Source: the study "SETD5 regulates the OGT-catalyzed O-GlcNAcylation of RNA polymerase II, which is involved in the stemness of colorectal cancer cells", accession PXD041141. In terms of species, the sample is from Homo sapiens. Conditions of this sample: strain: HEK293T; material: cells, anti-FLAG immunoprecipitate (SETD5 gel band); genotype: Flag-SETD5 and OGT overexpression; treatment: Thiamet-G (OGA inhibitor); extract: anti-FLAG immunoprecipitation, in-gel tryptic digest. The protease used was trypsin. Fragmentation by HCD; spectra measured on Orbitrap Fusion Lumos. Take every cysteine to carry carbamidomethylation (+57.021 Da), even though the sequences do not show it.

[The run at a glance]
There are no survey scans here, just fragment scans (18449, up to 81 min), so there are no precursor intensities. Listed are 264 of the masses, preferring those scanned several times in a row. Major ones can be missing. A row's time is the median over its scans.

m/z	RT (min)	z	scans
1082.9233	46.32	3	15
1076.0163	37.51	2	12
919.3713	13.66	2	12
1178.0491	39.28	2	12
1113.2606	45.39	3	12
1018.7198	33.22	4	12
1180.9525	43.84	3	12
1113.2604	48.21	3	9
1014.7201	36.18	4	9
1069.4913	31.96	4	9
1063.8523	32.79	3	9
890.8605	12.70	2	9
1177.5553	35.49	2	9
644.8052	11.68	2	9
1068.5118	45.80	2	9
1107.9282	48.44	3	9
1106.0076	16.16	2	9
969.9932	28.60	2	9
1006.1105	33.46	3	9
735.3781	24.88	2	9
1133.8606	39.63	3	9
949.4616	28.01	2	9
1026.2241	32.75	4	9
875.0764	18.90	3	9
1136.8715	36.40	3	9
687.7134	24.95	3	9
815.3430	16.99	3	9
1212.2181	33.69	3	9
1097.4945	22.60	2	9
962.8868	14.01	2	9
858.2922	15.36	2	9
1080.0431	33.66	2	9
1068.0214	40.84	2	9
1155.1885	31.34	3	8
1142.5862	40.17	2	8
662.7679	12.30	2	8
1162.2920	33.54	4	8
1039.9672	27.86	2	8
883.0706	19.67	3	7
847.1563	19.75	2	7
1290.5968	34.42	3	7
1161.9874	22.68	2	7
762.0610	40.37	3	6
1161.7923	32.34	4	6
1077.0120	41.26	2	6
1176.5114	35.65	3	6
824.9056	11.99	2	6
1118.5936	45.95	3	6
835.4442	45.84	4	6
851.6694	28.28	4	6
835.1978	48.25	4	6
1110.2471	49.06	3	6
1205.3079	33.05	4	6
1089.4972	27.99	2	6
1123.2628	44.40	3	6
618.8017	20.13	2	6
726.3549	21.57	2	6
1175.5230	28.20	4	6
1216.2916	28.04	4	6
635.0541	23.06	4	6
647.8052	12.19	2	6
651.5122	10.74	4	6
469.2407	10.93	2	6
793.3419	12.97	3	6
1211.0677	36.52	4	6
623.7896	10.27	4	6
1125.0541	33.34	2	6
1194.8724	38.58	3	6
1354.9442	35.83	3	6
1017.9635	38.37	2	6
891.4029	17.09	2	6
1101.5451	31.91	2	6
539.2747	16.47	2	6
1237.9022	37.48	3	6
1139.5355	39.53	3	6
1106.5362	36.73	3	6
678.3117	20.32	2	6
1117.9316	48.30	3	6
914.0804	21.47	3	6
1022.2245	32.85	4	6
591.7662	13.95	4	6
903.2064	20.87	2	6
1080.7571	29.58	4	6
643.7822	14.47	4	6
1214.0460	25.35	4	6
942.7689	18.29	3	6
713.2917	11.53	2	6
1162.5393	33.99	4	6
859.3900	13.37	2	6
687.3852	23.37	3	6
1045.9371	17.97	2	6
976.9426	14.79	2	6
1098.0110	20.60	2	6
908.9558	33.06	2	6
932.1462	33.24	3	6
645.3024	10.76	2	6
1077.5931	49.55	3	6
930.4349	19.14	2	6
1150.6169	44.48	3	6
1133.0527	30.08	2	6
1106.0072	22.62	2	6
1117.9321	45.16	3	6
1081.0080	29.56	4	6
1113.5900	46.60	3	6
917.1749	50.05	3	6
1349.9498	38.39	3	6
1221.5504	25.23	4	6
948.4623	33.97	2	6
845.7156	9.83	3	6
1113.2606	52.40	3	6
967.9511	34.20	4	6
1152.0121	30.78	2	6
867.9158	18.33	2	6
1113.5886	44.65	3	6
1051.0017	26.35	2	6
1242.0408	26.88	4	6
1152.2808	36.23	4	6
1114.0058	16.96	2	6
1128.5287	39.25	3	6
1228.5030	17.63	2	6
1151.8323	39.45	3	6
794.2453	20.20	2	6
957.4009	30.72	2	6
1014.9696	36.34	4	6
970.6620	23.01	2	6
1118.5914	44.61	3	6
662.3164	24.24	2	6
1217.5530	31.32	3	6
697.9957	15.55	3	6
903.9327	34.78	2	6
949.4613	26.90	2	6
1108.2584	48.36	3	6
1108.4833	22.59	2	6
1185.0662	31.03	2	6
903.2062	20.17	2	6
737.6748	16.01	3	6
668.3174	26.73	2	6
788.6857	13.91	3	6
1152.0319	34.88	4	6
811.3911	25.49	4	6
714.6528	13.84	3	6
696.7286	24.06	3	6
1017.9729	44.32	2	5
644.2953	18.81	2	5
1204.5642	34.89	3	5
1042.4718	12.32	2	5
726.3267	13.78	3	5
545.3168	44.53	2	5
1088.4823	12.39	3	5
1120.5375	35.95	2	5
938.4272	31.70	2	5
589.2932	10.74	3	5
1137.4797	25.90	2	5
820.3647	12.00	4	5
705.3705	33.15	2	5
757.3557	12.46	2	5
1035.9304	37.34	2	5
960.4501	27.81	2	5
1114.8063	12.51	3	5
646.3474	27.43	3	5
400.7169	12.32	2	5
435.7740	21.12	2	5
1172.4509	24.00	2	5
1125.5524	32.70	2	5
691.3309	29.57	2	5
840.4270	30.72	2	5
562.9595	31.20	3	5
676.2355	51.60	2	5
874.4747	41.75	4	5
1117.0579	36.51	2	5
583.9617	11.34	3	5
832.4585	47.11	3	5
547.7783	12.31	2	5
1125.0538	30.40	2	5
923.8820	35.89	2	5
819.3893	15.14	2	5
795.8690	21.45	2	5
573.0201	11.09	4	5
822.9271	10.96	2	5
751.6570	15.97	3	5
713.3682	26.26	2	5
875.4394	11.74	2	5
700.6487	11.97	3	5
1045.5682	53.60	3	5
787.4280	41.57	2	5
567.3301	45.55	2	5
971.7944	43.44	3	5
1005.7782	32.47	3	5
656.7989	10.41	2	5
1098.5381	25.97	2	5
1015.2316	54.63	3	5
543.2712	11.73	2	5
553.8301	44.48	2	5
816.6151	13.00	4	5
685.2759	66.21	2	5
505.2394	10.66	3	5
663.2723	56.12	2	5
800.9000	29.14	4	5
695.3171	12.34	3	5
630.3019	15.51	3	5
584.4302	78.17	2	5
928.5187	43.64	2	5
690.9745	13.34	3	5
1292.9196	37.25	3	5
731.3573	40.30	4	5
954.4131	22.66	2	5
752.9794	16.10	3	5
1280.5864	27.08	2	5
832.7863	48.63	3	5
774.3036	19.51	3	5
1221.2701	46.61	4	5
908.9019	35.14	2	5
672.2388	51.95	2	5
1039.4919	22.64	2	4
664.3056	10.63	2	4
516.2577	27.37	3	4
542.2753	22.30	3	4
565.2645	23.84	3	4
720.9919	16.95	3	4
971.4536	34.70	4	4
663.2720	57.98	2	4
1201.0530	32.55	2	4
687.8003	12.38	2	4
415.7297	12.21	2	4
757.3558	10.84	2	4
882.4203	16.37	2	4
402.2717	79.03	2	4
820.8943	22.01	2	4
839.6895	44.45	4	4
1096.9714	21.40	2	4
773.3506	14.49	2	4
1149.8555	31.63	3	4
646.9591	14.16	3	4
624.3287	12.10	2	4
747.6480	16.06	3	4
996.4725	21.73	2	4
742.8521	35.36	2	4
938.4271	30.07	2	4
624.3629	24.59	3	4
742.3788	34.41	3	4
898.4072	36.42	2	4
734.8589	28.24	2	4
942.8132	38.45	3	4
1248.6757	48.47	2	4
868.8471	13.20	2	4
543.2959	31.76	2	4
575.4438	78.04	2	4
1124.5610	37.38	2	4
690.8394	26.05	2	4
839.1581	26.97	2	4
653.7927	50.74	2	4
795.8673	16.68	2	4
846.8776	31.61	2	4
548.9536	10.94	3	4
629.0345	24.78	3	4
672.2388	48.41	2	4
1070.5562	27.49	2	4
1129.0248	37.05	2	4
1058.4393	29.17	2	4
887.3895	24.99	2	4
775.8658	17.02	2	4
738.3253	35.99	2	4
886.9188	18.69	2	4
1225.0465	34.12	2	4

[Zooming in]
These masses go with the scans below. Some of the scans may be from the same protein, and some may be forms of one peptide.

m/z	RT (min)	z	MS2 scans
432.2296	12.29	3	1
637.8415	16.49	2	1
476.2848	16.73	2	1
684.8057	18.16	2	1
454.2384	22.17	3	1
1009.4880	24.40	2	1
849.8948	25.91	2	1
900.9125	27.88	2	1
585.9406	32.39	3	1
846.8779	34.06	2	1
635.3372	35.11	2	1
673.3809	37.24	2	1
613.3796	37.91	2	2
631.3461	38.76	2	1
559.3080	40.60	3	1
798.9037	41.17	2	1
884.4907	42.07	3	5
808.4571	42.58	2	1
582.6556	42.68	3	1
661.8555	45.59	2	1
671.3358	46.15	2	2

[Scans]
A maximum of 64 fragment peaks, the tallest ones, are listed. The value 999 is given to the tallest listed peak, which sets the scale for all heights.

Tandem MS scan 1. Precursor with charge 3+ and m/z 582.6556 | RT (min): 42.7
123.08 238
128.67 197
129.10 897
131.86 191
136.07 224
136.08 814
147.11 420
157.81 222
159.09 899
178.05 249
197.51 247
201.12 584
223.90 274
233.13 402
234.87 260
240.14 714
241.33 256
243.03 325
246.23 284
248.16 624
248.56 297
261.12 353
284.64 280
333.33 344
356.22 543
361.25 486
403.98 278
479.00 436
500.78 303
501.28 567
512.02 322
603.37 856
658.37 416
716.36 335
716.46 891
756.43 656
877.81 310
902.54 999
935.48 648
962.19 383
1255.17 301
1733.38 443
Putative IDs:
  EKPTM(+15.99)LQWIELLTK | almost certain, 99%
From: Ubiquitin carboxyl-terminal hydrolase 34 (USP34, Q70CQ2)
Annotation:
y1-H2O 129.10
y1 147.11
imm. W 159.09
b2-H2O 240.14
y2 248.16
int(IEL) 356.22
y3 361.25
y5 603.37
b6 716.36
y6 716.46
y7 902.54

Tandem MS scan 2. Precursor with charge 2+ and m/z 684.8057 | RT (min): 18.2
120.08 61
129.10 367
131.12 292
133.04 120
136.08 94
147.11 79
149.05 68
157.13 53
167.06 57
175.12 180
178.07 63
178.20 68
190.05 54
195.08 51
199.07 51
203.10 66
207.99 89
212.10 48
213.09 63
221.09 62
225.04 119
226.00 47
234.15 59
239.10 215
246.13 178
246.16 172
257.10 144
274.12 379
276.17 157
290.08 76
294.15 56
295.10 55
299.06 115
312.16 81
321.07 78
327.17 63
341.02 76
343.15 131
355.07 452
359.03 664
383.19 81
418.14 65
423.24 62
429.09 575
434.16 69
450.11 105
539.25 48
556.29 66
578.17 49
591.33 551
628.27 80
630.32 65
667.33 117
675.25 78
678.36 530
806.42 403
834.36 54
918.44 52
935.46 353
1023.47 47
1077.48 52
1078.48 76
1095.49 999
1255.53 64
Putative IDs:
  LCCEQSPAFTR | almost certain, 99%
From: Ubiquitin carboxyl-terminal hydrolase 34 (USP34, Q70CQ2)
Annotation:
imm. F 120.08
imm. C(cam) 133.04
y1 175.12
a2 246.13
b2 274.12
y2 276.17
int(CE) 290.08
int(CC) 321.07
int(CEQ) 418.14
y3 423.24
b3 434.16
int(CCE) 450.11
y9-H2O++ 539.25
int(CCEQ) 578.17
y5 591.33
y10++ 628.27
y6 678.36
y7 806.42
y8-NH3 918.44
y8 935.46
y9-H2O 1077.48
y9-NH3 1078.48
y9 1095.49
y10 1255.53

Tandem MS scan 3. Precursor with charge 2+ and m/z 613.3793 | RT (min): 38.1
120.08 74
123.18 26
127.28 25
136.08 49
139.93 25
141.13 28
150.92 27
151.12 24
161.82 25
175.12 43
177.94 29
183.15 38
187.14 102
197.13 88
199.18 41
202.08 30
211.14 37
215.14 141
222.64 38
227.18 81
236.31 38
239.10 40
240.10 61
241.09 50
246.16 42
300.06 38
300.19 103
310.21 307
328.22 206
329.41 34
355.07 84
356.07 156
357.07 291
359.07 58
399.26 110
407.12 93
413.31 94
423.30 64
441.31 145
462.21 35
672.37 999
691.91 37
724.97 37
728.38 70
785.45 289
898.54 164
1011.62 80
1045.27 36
Putative IDs:
  LTLLIPETAVR | almost certain, 99%
From: Ubiquitin carboxyl-terminal hydrolase 34 (USP34, Q70CQ2)
Annotation:
y1 175.12
int(IP-CO) 183.15
a2 187.14
b2-H2O 197.13
int(LL-CO) 199.18
int(IP) 211.14
b2 215.14
int(LL) 227.18
b3-H2O 310.21
b3 328.22
a4 413.31
b4-H2O 423.30
b4 441.31
y6 672.37
y7 785.45
y8 898.54
y9 1011.62

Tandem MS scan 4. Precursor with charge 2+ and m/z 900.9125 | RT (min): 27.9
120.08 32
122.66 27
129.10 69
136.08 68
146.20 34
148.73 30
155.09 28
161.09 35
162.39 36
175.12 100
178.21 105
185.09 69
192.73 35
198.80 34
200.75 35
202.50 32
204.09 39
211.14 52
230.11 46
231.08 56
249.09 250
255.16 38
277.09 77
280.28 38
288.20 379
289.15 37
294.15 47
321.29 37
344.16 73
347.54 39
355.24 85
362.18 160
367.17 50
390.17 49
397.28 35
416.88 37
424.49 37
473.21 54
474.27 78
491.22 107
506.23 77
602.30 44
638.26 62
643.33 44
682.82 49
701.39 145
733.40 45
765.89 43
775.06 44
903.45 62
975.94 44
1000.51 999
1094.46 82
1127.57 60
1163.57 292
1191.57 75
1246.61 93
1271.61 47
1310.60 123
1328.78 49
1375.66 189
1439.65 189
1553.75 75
Putative IDs:
  M(+15.99)TIEM(+15.99)YPSDQVADLR | almost certain, 99%
From: Ubiquitin carboxyl-terminal hydrolase 34 (USP34, Q70CQ2)
Annotation:
imm. Y 136.08
y1 175.12
b2-CH4SO 185.09
b2-H2O 231.08
b2 249.09
int(EM(+15.99)) 277.09
y2 288.20
b3-H2O 344.16
b3 362.18
int(IEM(+15.99)) 390.17
b4-H2O 473.21
y4 474.27
b4 491.22
b5 638.26
y6 701.39
y8 903.45
y9 1000.51
y10 1163.57
y11-CH4SO 1246.61
y11 1310.60
y12-CH4SO 1375.66
y12 1439.65

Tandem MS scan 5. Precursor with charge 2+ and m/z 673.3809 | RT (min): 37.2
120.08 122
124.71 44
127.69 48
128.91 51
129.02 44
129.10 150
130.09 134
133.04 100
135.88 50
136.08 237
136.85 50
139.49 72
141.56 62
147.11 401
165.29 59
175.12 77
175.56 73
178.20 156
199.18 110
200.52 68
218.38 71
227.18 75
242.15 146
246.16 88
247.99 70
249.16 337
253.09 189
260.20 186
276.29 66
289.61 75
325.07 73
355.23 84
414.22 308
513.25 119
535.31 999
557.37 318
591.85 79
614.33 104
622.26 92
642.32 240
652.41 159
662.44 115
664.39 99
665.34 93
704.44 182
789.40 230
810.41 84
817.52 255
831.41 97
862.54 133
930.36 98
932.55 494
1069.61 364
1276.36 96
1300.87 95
Putative IDs:
  YIHDLFPSLIK | almost certain, 99%
From: Ubiquitin carboxyl-terminal hydrolase 34 (USP34, Q70CQ2)
Annotation:
imm. F 120.08
y1-H2O 129.10
y1-NH3 130.09
imm. Y 136.08
y1 147.11
int(LI-CO) 199.18
int(LI) 227.18
a2 249.16
int(HD) 253.09
y2 260.20
b3 414.22
int(HDLF) 513.25
y9++ 535.31
y5 557.37
y10++ 591.85
a5 614.33
b5 642.32
y6 704.44
b6 789.40
y7 817.52
y8 932.55
y9 1069.61

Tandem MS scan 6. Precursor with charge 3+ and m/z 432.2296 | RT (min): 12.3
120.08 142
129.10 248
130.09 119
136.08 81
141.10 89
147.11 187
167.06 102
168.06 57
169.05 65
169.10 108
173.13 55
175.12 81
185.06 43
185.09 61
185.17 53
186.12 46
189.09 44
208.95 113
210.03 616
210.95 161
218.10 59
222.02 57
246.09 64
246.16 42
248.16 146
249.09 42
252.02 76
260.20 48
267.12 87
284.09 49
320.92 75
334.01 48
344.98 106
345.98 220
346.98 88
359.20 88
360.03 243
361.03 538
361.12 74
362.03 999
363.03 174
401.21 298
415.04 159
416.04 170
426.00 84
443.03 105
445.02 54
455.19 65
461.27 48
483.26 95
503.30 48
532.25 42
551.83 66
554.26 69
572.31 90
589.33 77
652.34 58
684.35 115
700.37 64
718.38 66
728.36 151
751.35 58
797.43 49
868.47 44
Putative IDs:
  LSEPAIATNHNK | highly likely, 90%
From: Ubiquitin carboxyl-terminal hydrolase 34 (USP34, Q70CQ2)
Annotation:
y1-H2O 129.10
y1-NH3 130.09
y1 147.11
a2 173.13
y9++ 483.26
y6 684.35
y7 797.43
y8 868.47

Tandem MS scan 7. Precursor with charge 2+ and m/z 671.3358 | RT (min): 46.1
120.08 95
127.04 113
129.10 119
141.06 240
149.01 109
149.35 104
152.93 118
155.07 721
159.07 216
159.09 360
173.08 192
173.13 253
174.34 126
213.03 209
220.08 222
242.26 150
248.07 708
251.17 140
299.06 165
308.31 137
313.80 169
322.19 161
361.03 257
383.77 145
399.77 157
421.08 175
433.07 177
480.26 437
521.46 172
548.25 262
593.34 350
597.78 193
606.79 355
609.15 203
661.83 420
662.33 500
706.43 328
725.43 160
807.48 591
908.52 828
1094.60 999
Putative IDs:
  SCWTTLISAFR | almost certain, 99%
From: Ubiquitin carboxyl-terminal hydrolase 34 (USP34, Q70CQ2)
Annotation:
imm. F 120.08
imm. W 159.09
a2 220.08
b2 248.07
y2 322.19
y4 480.26
y5 593.34
p-H2O++ 662.33
y6 706.43
y7 807.48
y8 908.52
y9 1094.60

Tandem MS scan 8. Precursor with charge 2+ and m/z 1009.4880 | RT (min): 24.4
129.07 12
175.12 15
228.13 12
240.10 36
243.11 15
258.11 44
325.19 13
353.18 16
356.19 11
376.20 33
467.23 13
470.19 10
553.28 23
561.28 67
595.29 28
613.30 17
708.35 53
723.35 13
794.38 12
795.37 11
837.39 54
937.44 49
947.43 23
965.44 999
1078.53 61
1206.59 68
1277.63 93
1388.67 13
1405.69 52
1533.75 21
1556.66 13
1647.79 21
Putative IDs:
  EQINQQAQLQEFGQSNR | almost certain, 99%
From: Ubiquitin carboxyl-terminal hydrolase 34 (USP34, Q70CQ2)
Annotation:
y1 175.12
int(IN) 228.13
b2-H2O 240.10
int(NQ) 243.11
b2 258.11
b3-H2O 353.18
int(QIN) 356.19
y3 376.20
b4-H2O 467.23
y5 561.28
b5-H2O 595.29
b5 613.30
y6 708.35
b6-H2O 723.35
b7-H2O 794.38
b7-NH3 795.37
y7 837.39
y8-H2O 947.43
y9 1078.53
y10 1206.59
y11 1277.63
y12-NH3 1388.67
y12 1405.69
y13 1533.75
y14 1647.79

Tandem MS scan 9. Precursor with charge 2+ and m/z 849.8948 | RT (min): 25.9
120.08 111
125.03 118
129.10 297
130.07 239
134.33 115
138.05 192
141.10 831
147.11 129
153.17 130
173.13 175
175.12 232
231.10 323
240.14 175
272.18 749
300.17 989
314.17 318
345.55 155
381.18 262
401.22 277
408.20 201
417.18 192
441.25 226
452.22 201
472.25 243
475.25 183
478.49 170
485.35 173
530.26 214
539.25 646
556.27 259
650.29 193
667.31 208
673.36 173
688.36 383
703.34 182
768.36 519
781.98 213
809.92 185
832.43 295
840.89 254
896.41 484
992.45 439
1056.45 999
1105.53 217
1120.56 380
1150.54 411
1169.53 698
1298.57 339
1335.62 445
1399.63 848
Putative IDs:
  LWTELCQTQSAM(+15.99)SK | almost certain, 99%
From: Ubiquitin carboxyl-terminal hydrolase 34 (USP34, Q70CQ2)
Annotation:
y1-H2O 129.10
y1 147.11
int(TE) 231.10
a2 272.18
b2 300.17
y3 381.18
b3 401.22
int(WTE) 417.18
y4 452.22
y5-CH4SO 475.25
b4 530.26
y5 539.25
y6-NH3 650.29
y6 667.31
y7 768.36
p-H2O++ 840.89
y8 896.41
y9-CH4SO 992.45
y9 1056.45
y10-CH4SO 1105.53
y10 1169.53
y11 1298.57
y12-CH4SO 1335.62
y12 1399.63

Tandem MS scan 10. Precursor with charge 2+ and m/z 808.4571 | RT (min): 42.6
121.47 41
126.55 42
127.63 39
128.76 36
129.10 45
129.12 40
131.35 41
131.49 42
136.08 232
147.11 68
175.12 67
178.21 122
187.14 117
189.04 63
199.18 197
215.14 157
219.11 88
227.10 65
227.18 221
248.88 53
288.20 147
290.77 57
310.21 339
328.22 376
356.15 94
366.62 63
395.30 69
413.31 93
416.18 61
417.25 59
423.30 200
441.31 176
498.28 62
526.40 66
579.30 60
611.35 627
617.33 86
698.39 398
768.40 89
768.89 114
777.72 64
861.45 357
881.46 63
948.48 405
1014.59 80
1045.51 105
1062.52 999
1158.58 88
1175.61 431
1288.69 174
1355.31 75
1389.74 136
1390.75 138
Putative IDs:
  LLTLLNSYSPPELR | almost certain, 99%
From: Ubiquitin carboxyl-terminal hydrolase 34 (USP34, Q70CQ2)
Annotation:
imm. Y 136.08
y1 175.12
int(LT-CO) 187.14
a2 199.18
int(LT) 215.14
int(PE) 227.10
b2 227.18
y2 288.20
b3-H2O 310.21
b3 328.22
a4 413.31
y3 417.25
b4-H2O 423.30
b4 441.31
y5 611.35
y6 698.39
y7 861.45
y8 948.48
y9-NH3 1045.51
y9 1062.52
y10-NH3 1158.58
y10 1175.61
y11 1288.69
y12 1389.74
y12 M+1 1390.75

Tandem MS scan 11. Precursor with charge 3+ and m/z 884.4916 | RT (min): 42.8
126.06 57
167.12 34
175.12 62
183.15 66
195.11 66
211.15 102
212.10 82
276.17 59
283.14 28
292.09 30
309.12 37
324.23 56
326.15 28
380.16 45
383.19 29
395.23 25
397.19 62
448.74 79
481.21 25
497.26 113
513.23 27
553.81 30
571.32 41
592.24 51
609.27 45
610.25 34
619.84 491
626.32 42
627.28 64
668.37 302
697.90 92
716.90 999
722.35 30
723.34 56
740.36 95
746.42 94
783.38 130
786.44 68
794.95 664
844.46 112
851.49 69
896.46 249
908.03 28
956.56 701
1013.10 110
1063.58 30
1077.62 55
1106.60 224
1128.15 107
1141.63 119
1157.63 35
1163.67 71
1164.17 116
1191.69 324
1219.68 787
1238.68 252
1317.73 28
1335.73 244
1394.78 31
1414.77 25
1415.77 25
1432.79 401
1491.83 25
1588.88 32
Putative IDs:
  NPNATELPLLPPPPSLPTIGAETRR | highly likely, 90%
Annotation:
y1 175.12
b2 212.10
int(PNA) 283.14
b3-NH3 309.12
int(LPL) 324.23
b3 326.15
b4-NH3 380.16
int(PPSL) 395.23
b4 397.19
b5-NH3 481.21
int(PNATE) 513.23
b6-H2O 609.27
b6-NH3 610.25
int(PNATEL) 626.32
b6 627.28
y13++ 697.90
b7-H2O 722.35
b7-NH3 723.34
b7 740.36
y14++ 746.42
y15-NH3++ 786.44
y15++ 794.95
y16++ 851.49
y17++ 908.03
y18++ 956.56
y19++ 1013.10
b10 1063.58
y20++ 1077.62
y21++ 1128.15
y22++ 1163.67
y22++ M+1 1164.17
y13 1394.78
y14 1491.83
y15 1588.88

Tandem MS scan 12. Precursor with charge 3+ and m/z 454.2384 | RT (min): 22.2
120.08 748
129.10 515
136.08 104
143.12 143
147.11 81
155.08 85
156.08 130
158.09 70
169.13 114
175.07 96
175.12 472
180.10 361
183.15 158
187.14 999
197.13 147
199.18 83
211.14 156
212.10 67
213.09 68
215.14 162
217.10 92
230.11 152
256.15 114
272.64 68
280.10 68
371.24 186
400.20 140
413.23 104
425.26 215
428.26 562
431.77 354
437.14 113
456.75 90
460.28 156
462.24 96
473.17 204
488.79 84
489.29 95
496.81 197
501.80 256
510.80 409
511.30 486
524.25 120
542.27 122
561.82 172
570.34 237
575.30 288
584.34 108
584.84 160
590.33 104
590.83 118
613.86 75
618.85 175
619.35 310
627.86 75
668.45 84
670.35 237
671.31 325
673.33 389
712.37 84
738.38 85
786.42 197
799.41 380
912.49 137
Putative IDs:
  KGEFPGGLM(+15.99)GPVR | almost certain, 99%
From: Ubiquitin carboxyl-terminal hydrolase 34 (USP34, Q70CQ2)
Annotation:
imm. F 120.08
y1-NH3 158.09
y1 175.12
int(PGG) 212.10
y3 371.24
y4 428.26
b4 462.24
y5-CH4SO 511.30
y5 575.30
b7 673.33
b8 786.42

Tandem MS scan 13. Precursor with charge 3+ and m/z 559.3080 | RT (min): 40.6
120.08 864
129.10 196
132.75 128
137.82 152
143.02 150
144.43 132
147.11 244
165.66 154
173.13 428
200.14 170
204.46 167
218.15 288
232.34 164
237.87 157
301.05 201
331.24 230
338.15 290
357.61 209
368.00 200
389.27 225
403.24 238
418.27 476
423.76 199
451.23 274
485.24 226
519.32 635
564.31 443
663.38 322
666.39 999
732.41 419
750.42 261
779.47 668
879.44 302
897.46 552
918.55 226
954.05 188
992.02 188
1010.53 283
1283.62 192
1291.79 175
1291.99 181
Putative IDs:
  LAEHIVSM(+15.99)LFTSIAK | almost certain, 99%
From: Ubiquitin carboxyl-terminal hydrolase 34 (USP34, Q70CQ2)
Annotation:
imm. F 120.08
y1-H2O 129.10
y1 147.11
y2-H2O 200.14
y2 218.15
y3 331.24
int(AEH) 338.15
y4 418.27
b4 451.23
y5 519.32
b5 564.31
b6 663.38
y6 666.39
b7-H2O 732.41
b7 750.42
y7 779.47
b8-H2O 879.44
b8 897.46
b9 1010.53

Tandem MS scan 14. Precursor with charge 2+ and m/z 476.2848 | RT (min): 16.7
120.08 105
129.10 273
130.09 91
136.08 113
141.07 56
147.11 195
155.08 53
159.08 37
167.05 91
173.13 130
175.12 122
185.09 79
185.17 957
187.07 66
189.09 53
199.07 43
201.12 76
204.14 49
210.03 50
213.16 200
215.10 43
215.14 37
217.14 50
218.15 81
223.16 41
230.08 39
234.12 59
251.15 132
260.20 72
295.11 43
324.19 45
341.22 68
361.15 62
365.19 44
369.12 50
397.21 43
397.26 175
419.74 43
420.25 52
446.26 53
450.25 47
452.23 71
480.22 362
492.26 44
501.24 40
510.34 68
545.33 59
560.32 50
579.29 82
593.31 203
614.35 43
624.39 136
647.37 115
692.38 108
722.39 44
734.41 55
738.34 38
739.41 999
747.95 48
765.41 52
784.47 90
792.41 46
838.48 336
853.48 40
Putative IDs:
  LVDNIHIK | almost certain, 99%
From: Ubiquitin carboxyl-terminal hydrolase 34 (USP34, Q70CQ2)
Annotation:
y1-H2O 129.10
y1-NH3 130.09
y1 147.11
a2 185.17
b2 213.16
int(VD) 215.10
int(IH-CO) 223.16
int(DN) 230.08
int(IH) 251.15
y2 260.20
int(NIH) 365.19
y3 397.26
y7++ 419.74
int(DNIH) 480.22
y4 510.34
y5 624.39
b6 692.38
y6-NH3 722.39
y6 739.41
y7 838.48

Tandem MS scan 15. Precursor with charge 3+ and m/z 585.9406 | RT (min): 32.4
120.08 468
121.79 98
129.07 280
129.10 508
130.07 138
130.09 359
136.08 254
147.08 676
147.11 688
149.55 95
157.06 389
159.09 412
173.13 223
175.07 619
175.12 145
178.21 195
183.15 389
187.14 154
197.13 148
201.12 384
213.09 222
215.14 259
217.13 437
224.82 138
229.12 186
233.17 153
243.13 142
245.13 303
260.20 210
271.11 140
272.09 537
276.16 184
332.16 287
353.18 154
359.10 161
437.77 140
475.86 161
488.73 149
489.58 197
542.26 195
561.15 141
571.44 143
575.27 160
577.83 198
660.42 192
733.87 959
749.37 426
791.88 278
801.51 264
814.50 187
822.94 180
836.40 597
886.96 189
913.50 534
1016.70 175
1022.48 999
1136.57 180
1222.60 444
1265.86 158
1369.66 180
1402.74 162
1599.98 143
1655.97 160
Putative IDs:
  SSDPFSLWSTDEKEK | almost certain, 99%
From: Ubiquitin carboxyl-terminal hydrolase 34 (USP34, Q70CQ2)
Annotation:
imm. F 120.08
y1-H2O 129.10
y1-NH3 130.09
a2 147.08
y1 147.11
b2-H2O 157.06
imm. W 159.09
int(SL-CO) 173.13
b2 175.07
int(SL) 201.12
int(DP) 213.09
int(PF-CO) 217.13
int(PF) 245.13
b3-H2O 272.09
y2 276.16
int(PFS) 332.16
y12+++ 489.58
y12++ 733.87
y6 749.37
y7 836.40
y8 1022.48
y10 1222.60
y11 1369.66

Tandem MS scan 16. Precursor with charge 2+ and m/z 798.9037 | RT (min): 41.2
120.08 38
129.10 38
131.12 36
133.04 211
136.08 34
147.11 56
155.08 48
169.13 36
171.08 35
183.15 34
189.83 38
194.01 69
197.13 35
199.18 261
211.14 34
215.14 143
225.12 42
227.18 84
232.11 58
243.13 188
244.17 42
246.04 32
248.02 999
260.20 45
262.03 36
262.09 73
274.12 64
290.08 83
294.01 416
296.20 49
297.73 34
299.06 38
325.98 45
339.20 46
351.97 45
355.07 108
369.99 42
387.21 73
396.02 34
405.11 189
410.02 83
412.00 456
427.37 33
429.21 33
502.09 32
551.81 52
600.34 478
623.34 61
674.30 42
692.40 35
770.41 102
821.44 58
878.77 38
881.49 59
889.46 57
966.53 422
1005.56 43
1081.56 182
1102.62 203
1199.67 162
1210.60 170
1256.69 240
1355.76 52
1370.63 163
Putative IDs:
  LLCEDPVFAEYIK | almost certain, 99%
From: Ubiquitin carboxyl-terminal hydrolase 34 (USP34, Q70CQ2)
Annotation:
imm. F 120.08
y1-H2O 129.10
imm. C(cam) 133.04
imm. Y 136.08
y1 147.11
a2 199.18
b2 227.18
y2 260.20
b3 387.21
int(CED) 405.11
y5 623.34
y6 770.41
y8 966.53
y9 1081.56
y10 1210.60
y11 1370.63

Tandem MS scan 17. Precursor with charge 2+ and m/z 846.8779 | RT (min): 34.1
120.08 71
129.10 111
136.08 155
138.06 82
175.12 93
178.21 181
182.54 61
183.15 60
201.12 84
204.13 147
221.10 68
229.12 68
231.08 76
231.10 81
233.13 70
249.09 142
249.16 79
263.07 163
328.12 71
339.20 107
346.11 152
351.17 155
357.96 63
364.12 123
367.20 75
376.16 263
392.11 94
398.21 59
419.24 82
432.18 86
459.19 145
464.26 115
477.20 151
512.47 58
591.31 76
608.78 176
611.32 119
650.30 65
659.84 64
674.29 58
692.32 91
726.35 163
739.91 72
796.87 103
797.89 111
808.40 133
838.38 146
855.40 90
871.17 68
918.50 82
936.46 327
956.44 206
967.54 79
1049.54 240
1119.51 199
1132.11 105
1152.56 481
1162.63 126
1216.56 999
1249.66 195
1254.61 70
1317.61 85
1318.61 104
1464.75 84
Putative IDs:
  LDM(+15.99)TPYTEDFLM(+15.99)GK | almost certain, 99%
From: Ubiquitin carboxyl-terminal hydrolase 34 (USP34, Q70CQ2)
Annotation:
imm. F 120.08
y1-H2O 129.10
imm. Y 136.08
a2 201.12
y2 204.13
int(M(+15.99)T-CO) 221.10
b2 229.12
int(M(+15.99)T-H2O) 231.08
int(TE) 231.10
int(M(+15.99)T) 249.09
int(DM(+15.99)) 263.07
int(DM(+15.99)T-H2O) 346.11
y3 351.17
int(DM(+15.99)T) 364.12
b3 376.16
b4-H2O 459.19
y4 464.26
b4 477.20
y10++ 608.78
y5 611.32
y11-H2O++ 650.30
y6 726.35
y7 855.40
y8 956.44
y9 1119.51
y10-CH4SO 1152.56
y10 1216.56
y11 1317.61
y11 M+1 1318.61

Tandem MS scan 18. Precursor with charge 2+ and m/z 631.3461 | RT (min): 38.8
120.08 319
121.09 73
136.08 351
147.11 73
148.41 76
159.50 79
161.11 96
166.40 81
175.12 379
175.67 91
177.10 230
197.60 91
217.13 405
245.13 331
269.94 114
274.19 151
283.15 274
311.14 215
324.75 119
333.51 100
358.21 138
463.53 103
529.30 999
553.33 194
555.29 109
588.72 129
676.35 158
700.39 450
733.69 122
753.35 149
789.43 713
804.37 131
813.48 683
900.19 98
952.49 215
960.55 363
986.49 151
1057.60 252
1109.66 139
Putative IDs:
  GFPFLFQHIR | almost certain, 99%
From: Ubiquitin carboxyl-terminal hydrolase 34 (USP34, Q70CQ2)
Annotation:
imm. F 120.08
y1 175.12
a2 177.10
int(FP-CO) 217.13
int(FP) 245.13
int(PFL) 358.21
y8++ 529.30
y4 553.33
y5 700.39
y6 813.48
y7 960.55
y8 1057.60

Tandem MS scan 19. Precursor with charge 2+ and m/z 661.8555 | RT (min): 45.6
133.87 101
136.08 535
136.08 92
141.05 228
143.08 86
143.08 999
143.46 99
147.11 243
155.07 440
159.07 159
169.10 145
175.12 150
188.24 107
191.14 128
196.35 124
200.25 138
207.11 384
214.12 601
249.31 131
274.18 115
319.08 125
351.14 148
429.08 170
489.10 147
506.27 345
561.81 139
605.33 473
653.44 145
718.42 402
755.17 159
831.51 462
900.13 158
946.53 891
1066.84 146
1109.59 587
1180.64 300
Putative IDs:
  AAAYDLLVEMVK | almost certain, 99%
From: Ubiquitin carboxyl-terminal hydrolase 34 (USP34, Q70CQ2)
Annotation:
imm. Y 136.08
b2 143.08
y1 147.11
b3 214.12
y4 506.27
y5 605.33
y6 718.42
y7 831.51
y8 946.53
y9 1109.59
y10 1180.64

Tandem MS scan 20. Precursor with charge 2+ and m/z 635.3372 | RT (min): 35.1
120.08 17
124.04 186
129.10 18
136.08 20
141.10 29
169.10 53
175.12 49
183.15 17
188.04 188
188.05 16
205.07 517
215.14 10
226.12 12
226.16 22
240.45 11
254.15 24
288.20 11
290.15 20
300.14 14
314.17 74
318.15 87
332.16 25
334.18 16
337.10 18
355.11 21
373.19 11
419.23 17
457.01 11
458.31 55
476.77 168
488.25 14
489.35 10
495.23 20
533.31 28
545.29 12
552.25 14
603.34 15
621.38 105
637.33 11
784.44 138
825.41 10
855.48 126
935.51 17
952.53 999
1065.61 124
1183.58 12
Putative IDs:
  GM(+15.99)LPAYYGILR | almost certain, 99%
From: Ubiquitin carboxyl-terminal hydrolase 34 (USP34, Q70CQ2)
Annotation:
imm. Y 136.08
int(PA-CO) 141.10
int(PA) 169.10
y1 175.12
b2 205.07
b3-CH4SO 254.15
y2 288.20
a3 290.15
b3-H2O 300.14
b3 318.15
int(PAY) 332.16
int(YGI) 334.18
y4 458.31
y8++ 476.77
int(PAYY) 495.23
y9++ 533.31
int(PAYYG) 552.25
p-CH4SO++ 603.34
y5 621.38
y6 784.44
y7 855.48
y8-NH3 935.51
y8 952.53
y9 1065.61

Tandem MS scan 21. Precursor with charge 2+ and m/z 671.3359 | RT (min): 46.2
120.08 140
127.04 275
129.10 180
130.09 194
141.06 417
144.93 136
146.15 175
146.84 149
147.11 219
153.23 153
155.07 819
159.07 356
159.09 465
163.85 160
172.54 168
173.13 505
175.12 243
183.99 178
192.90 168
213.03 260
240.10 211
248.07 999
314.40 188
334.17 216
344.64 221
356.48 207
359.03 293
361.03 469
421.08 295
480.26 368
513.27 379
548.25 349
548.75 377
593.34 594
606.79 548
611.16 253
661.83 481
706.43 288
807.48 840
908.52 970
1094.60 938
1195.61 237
Same precursor as scan 7 and at about the same time. The peaks in common include that scan's b2, y4, y5, y6, y7, y8 and y9.
Putative IDs:
  SCWTTLISAFR | almost certain, 99%
From: Ubiquitin carboxyl-terminal hydrolase 34 (USP34, Q70CQ2)
Annotation:
imm. F 120.08
imm. W 159.09
y1 175.12
b2 248.07
y4 480.26
y5 593.34
y6 706.43
y7 807.48
y8 908.52
y9 1094.60

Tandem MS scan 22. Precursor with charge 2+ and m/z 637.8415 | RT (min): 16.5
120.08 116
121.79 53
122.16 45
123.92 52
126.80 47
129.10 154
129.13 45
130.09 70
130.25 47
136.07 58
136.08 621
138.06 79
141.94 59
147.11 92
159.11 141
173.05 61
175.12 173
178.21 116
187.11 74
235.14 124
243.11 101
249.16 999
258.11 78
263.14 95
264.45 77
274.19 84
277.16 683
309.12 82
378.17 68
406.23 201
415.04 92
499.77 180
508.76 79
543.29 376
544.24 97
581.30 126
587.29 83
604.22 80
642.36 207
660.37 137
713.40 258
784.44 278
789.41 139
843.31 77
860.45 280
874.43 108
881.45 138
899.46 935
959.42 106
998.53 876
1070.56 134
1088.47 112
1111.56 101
Putative IDs:
  LYVDAAVHGTTK | almost certain, 99%
From: Ubiquitin carboxyl-terminal hydrolase 34 (USP34, Q70CQ2)
Annotation:
y1-H2O 129.10
y1-NH3 130.09
imm. Y 136.08
y1 147.11
int(YV-CO) 235.14
a2 249.16
int(DAA) 258.11
int(YV) 263.14
b2 277.16
int(YVD) 378.17
y4 406.23
y10++ 499.77
y5 543.29
y11++ 581.30
y6 642.36
y7 713.40
y8 784.44
y9-H2O 881.45
y9 899.46
y10 998.53

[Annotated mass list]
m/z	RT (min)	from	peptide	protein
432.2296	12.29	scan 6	LSEPAIATNHNK	USP34
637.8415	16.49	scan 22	LYVDAAVHGTTK	USP34
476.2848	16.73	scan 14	LVDNIHIK	USP34
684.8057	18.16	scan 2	LCCEQSPAFTR	USP34
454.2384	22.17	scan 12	KGEFPGGLM(+15.99)GPVR	USP34
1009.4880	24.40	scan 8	EQINQQAQLQEFGQSNR	USP34
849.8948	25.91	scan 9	LWTELCQTQSAM(+15.99)SK	USP34
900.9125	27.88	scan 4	M(+15.99)TIEM(+15.99)YPSDQVADLR	USP34
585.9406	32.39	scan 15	SSDPFSLWSTDEKEK	USP34
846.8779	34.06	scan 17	LDM(+15.99)TPYTEDFLM(+15.99)GK	USP34
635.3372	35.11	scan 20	GM(+15.99)LPAYYGILR	USP34
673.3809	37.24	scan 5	YIHDLFPSLIK	USP34
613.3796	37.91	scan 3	LTLLIPETAVR	USP34
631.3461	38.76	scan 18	GFPFLFQHIR	USP34
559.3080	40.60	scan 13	LAEHIVSM(+15.99)LFTSIAK	USP34
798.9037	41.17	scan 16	LLCEDPVFAEYIK	USP34
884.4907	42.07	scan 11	NPNATELPLLPPPPSLPTIGAETRR	-
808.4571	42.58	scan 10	LLTLLNSYSPPELR	USP34
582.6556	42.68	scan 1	EKPTM(+15.99)LQWIELLTK	USP34
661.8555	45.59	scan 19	AAAYDLLVEMVK	USP34
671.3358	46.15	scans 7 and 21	SCWTTLISAFR	USP34

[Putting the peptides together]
- Scans 1, 2, 3, 4, 5, 6, 7, 8, 9, 10, 12, 13, 14, 15, 16, 17, 18, 19, 20, 21 and 22: 20 peptides of Ubiquitin carboxyl-terminal hydrolase 34 (USP34, Q70CQ2). These scans cover residues 142-156, 424-434, 1224-1238, 1251-1280, 1660-1670, 1741-1748, 1842-1853, 2113-2126, 2321-2334, 2549-2558, 2580-2594, 2740-2751, 2787-2798, 2849-2870, 2940-2950, 3034-3047, 3188-3201 and 3206-3218 of its 3546 residues.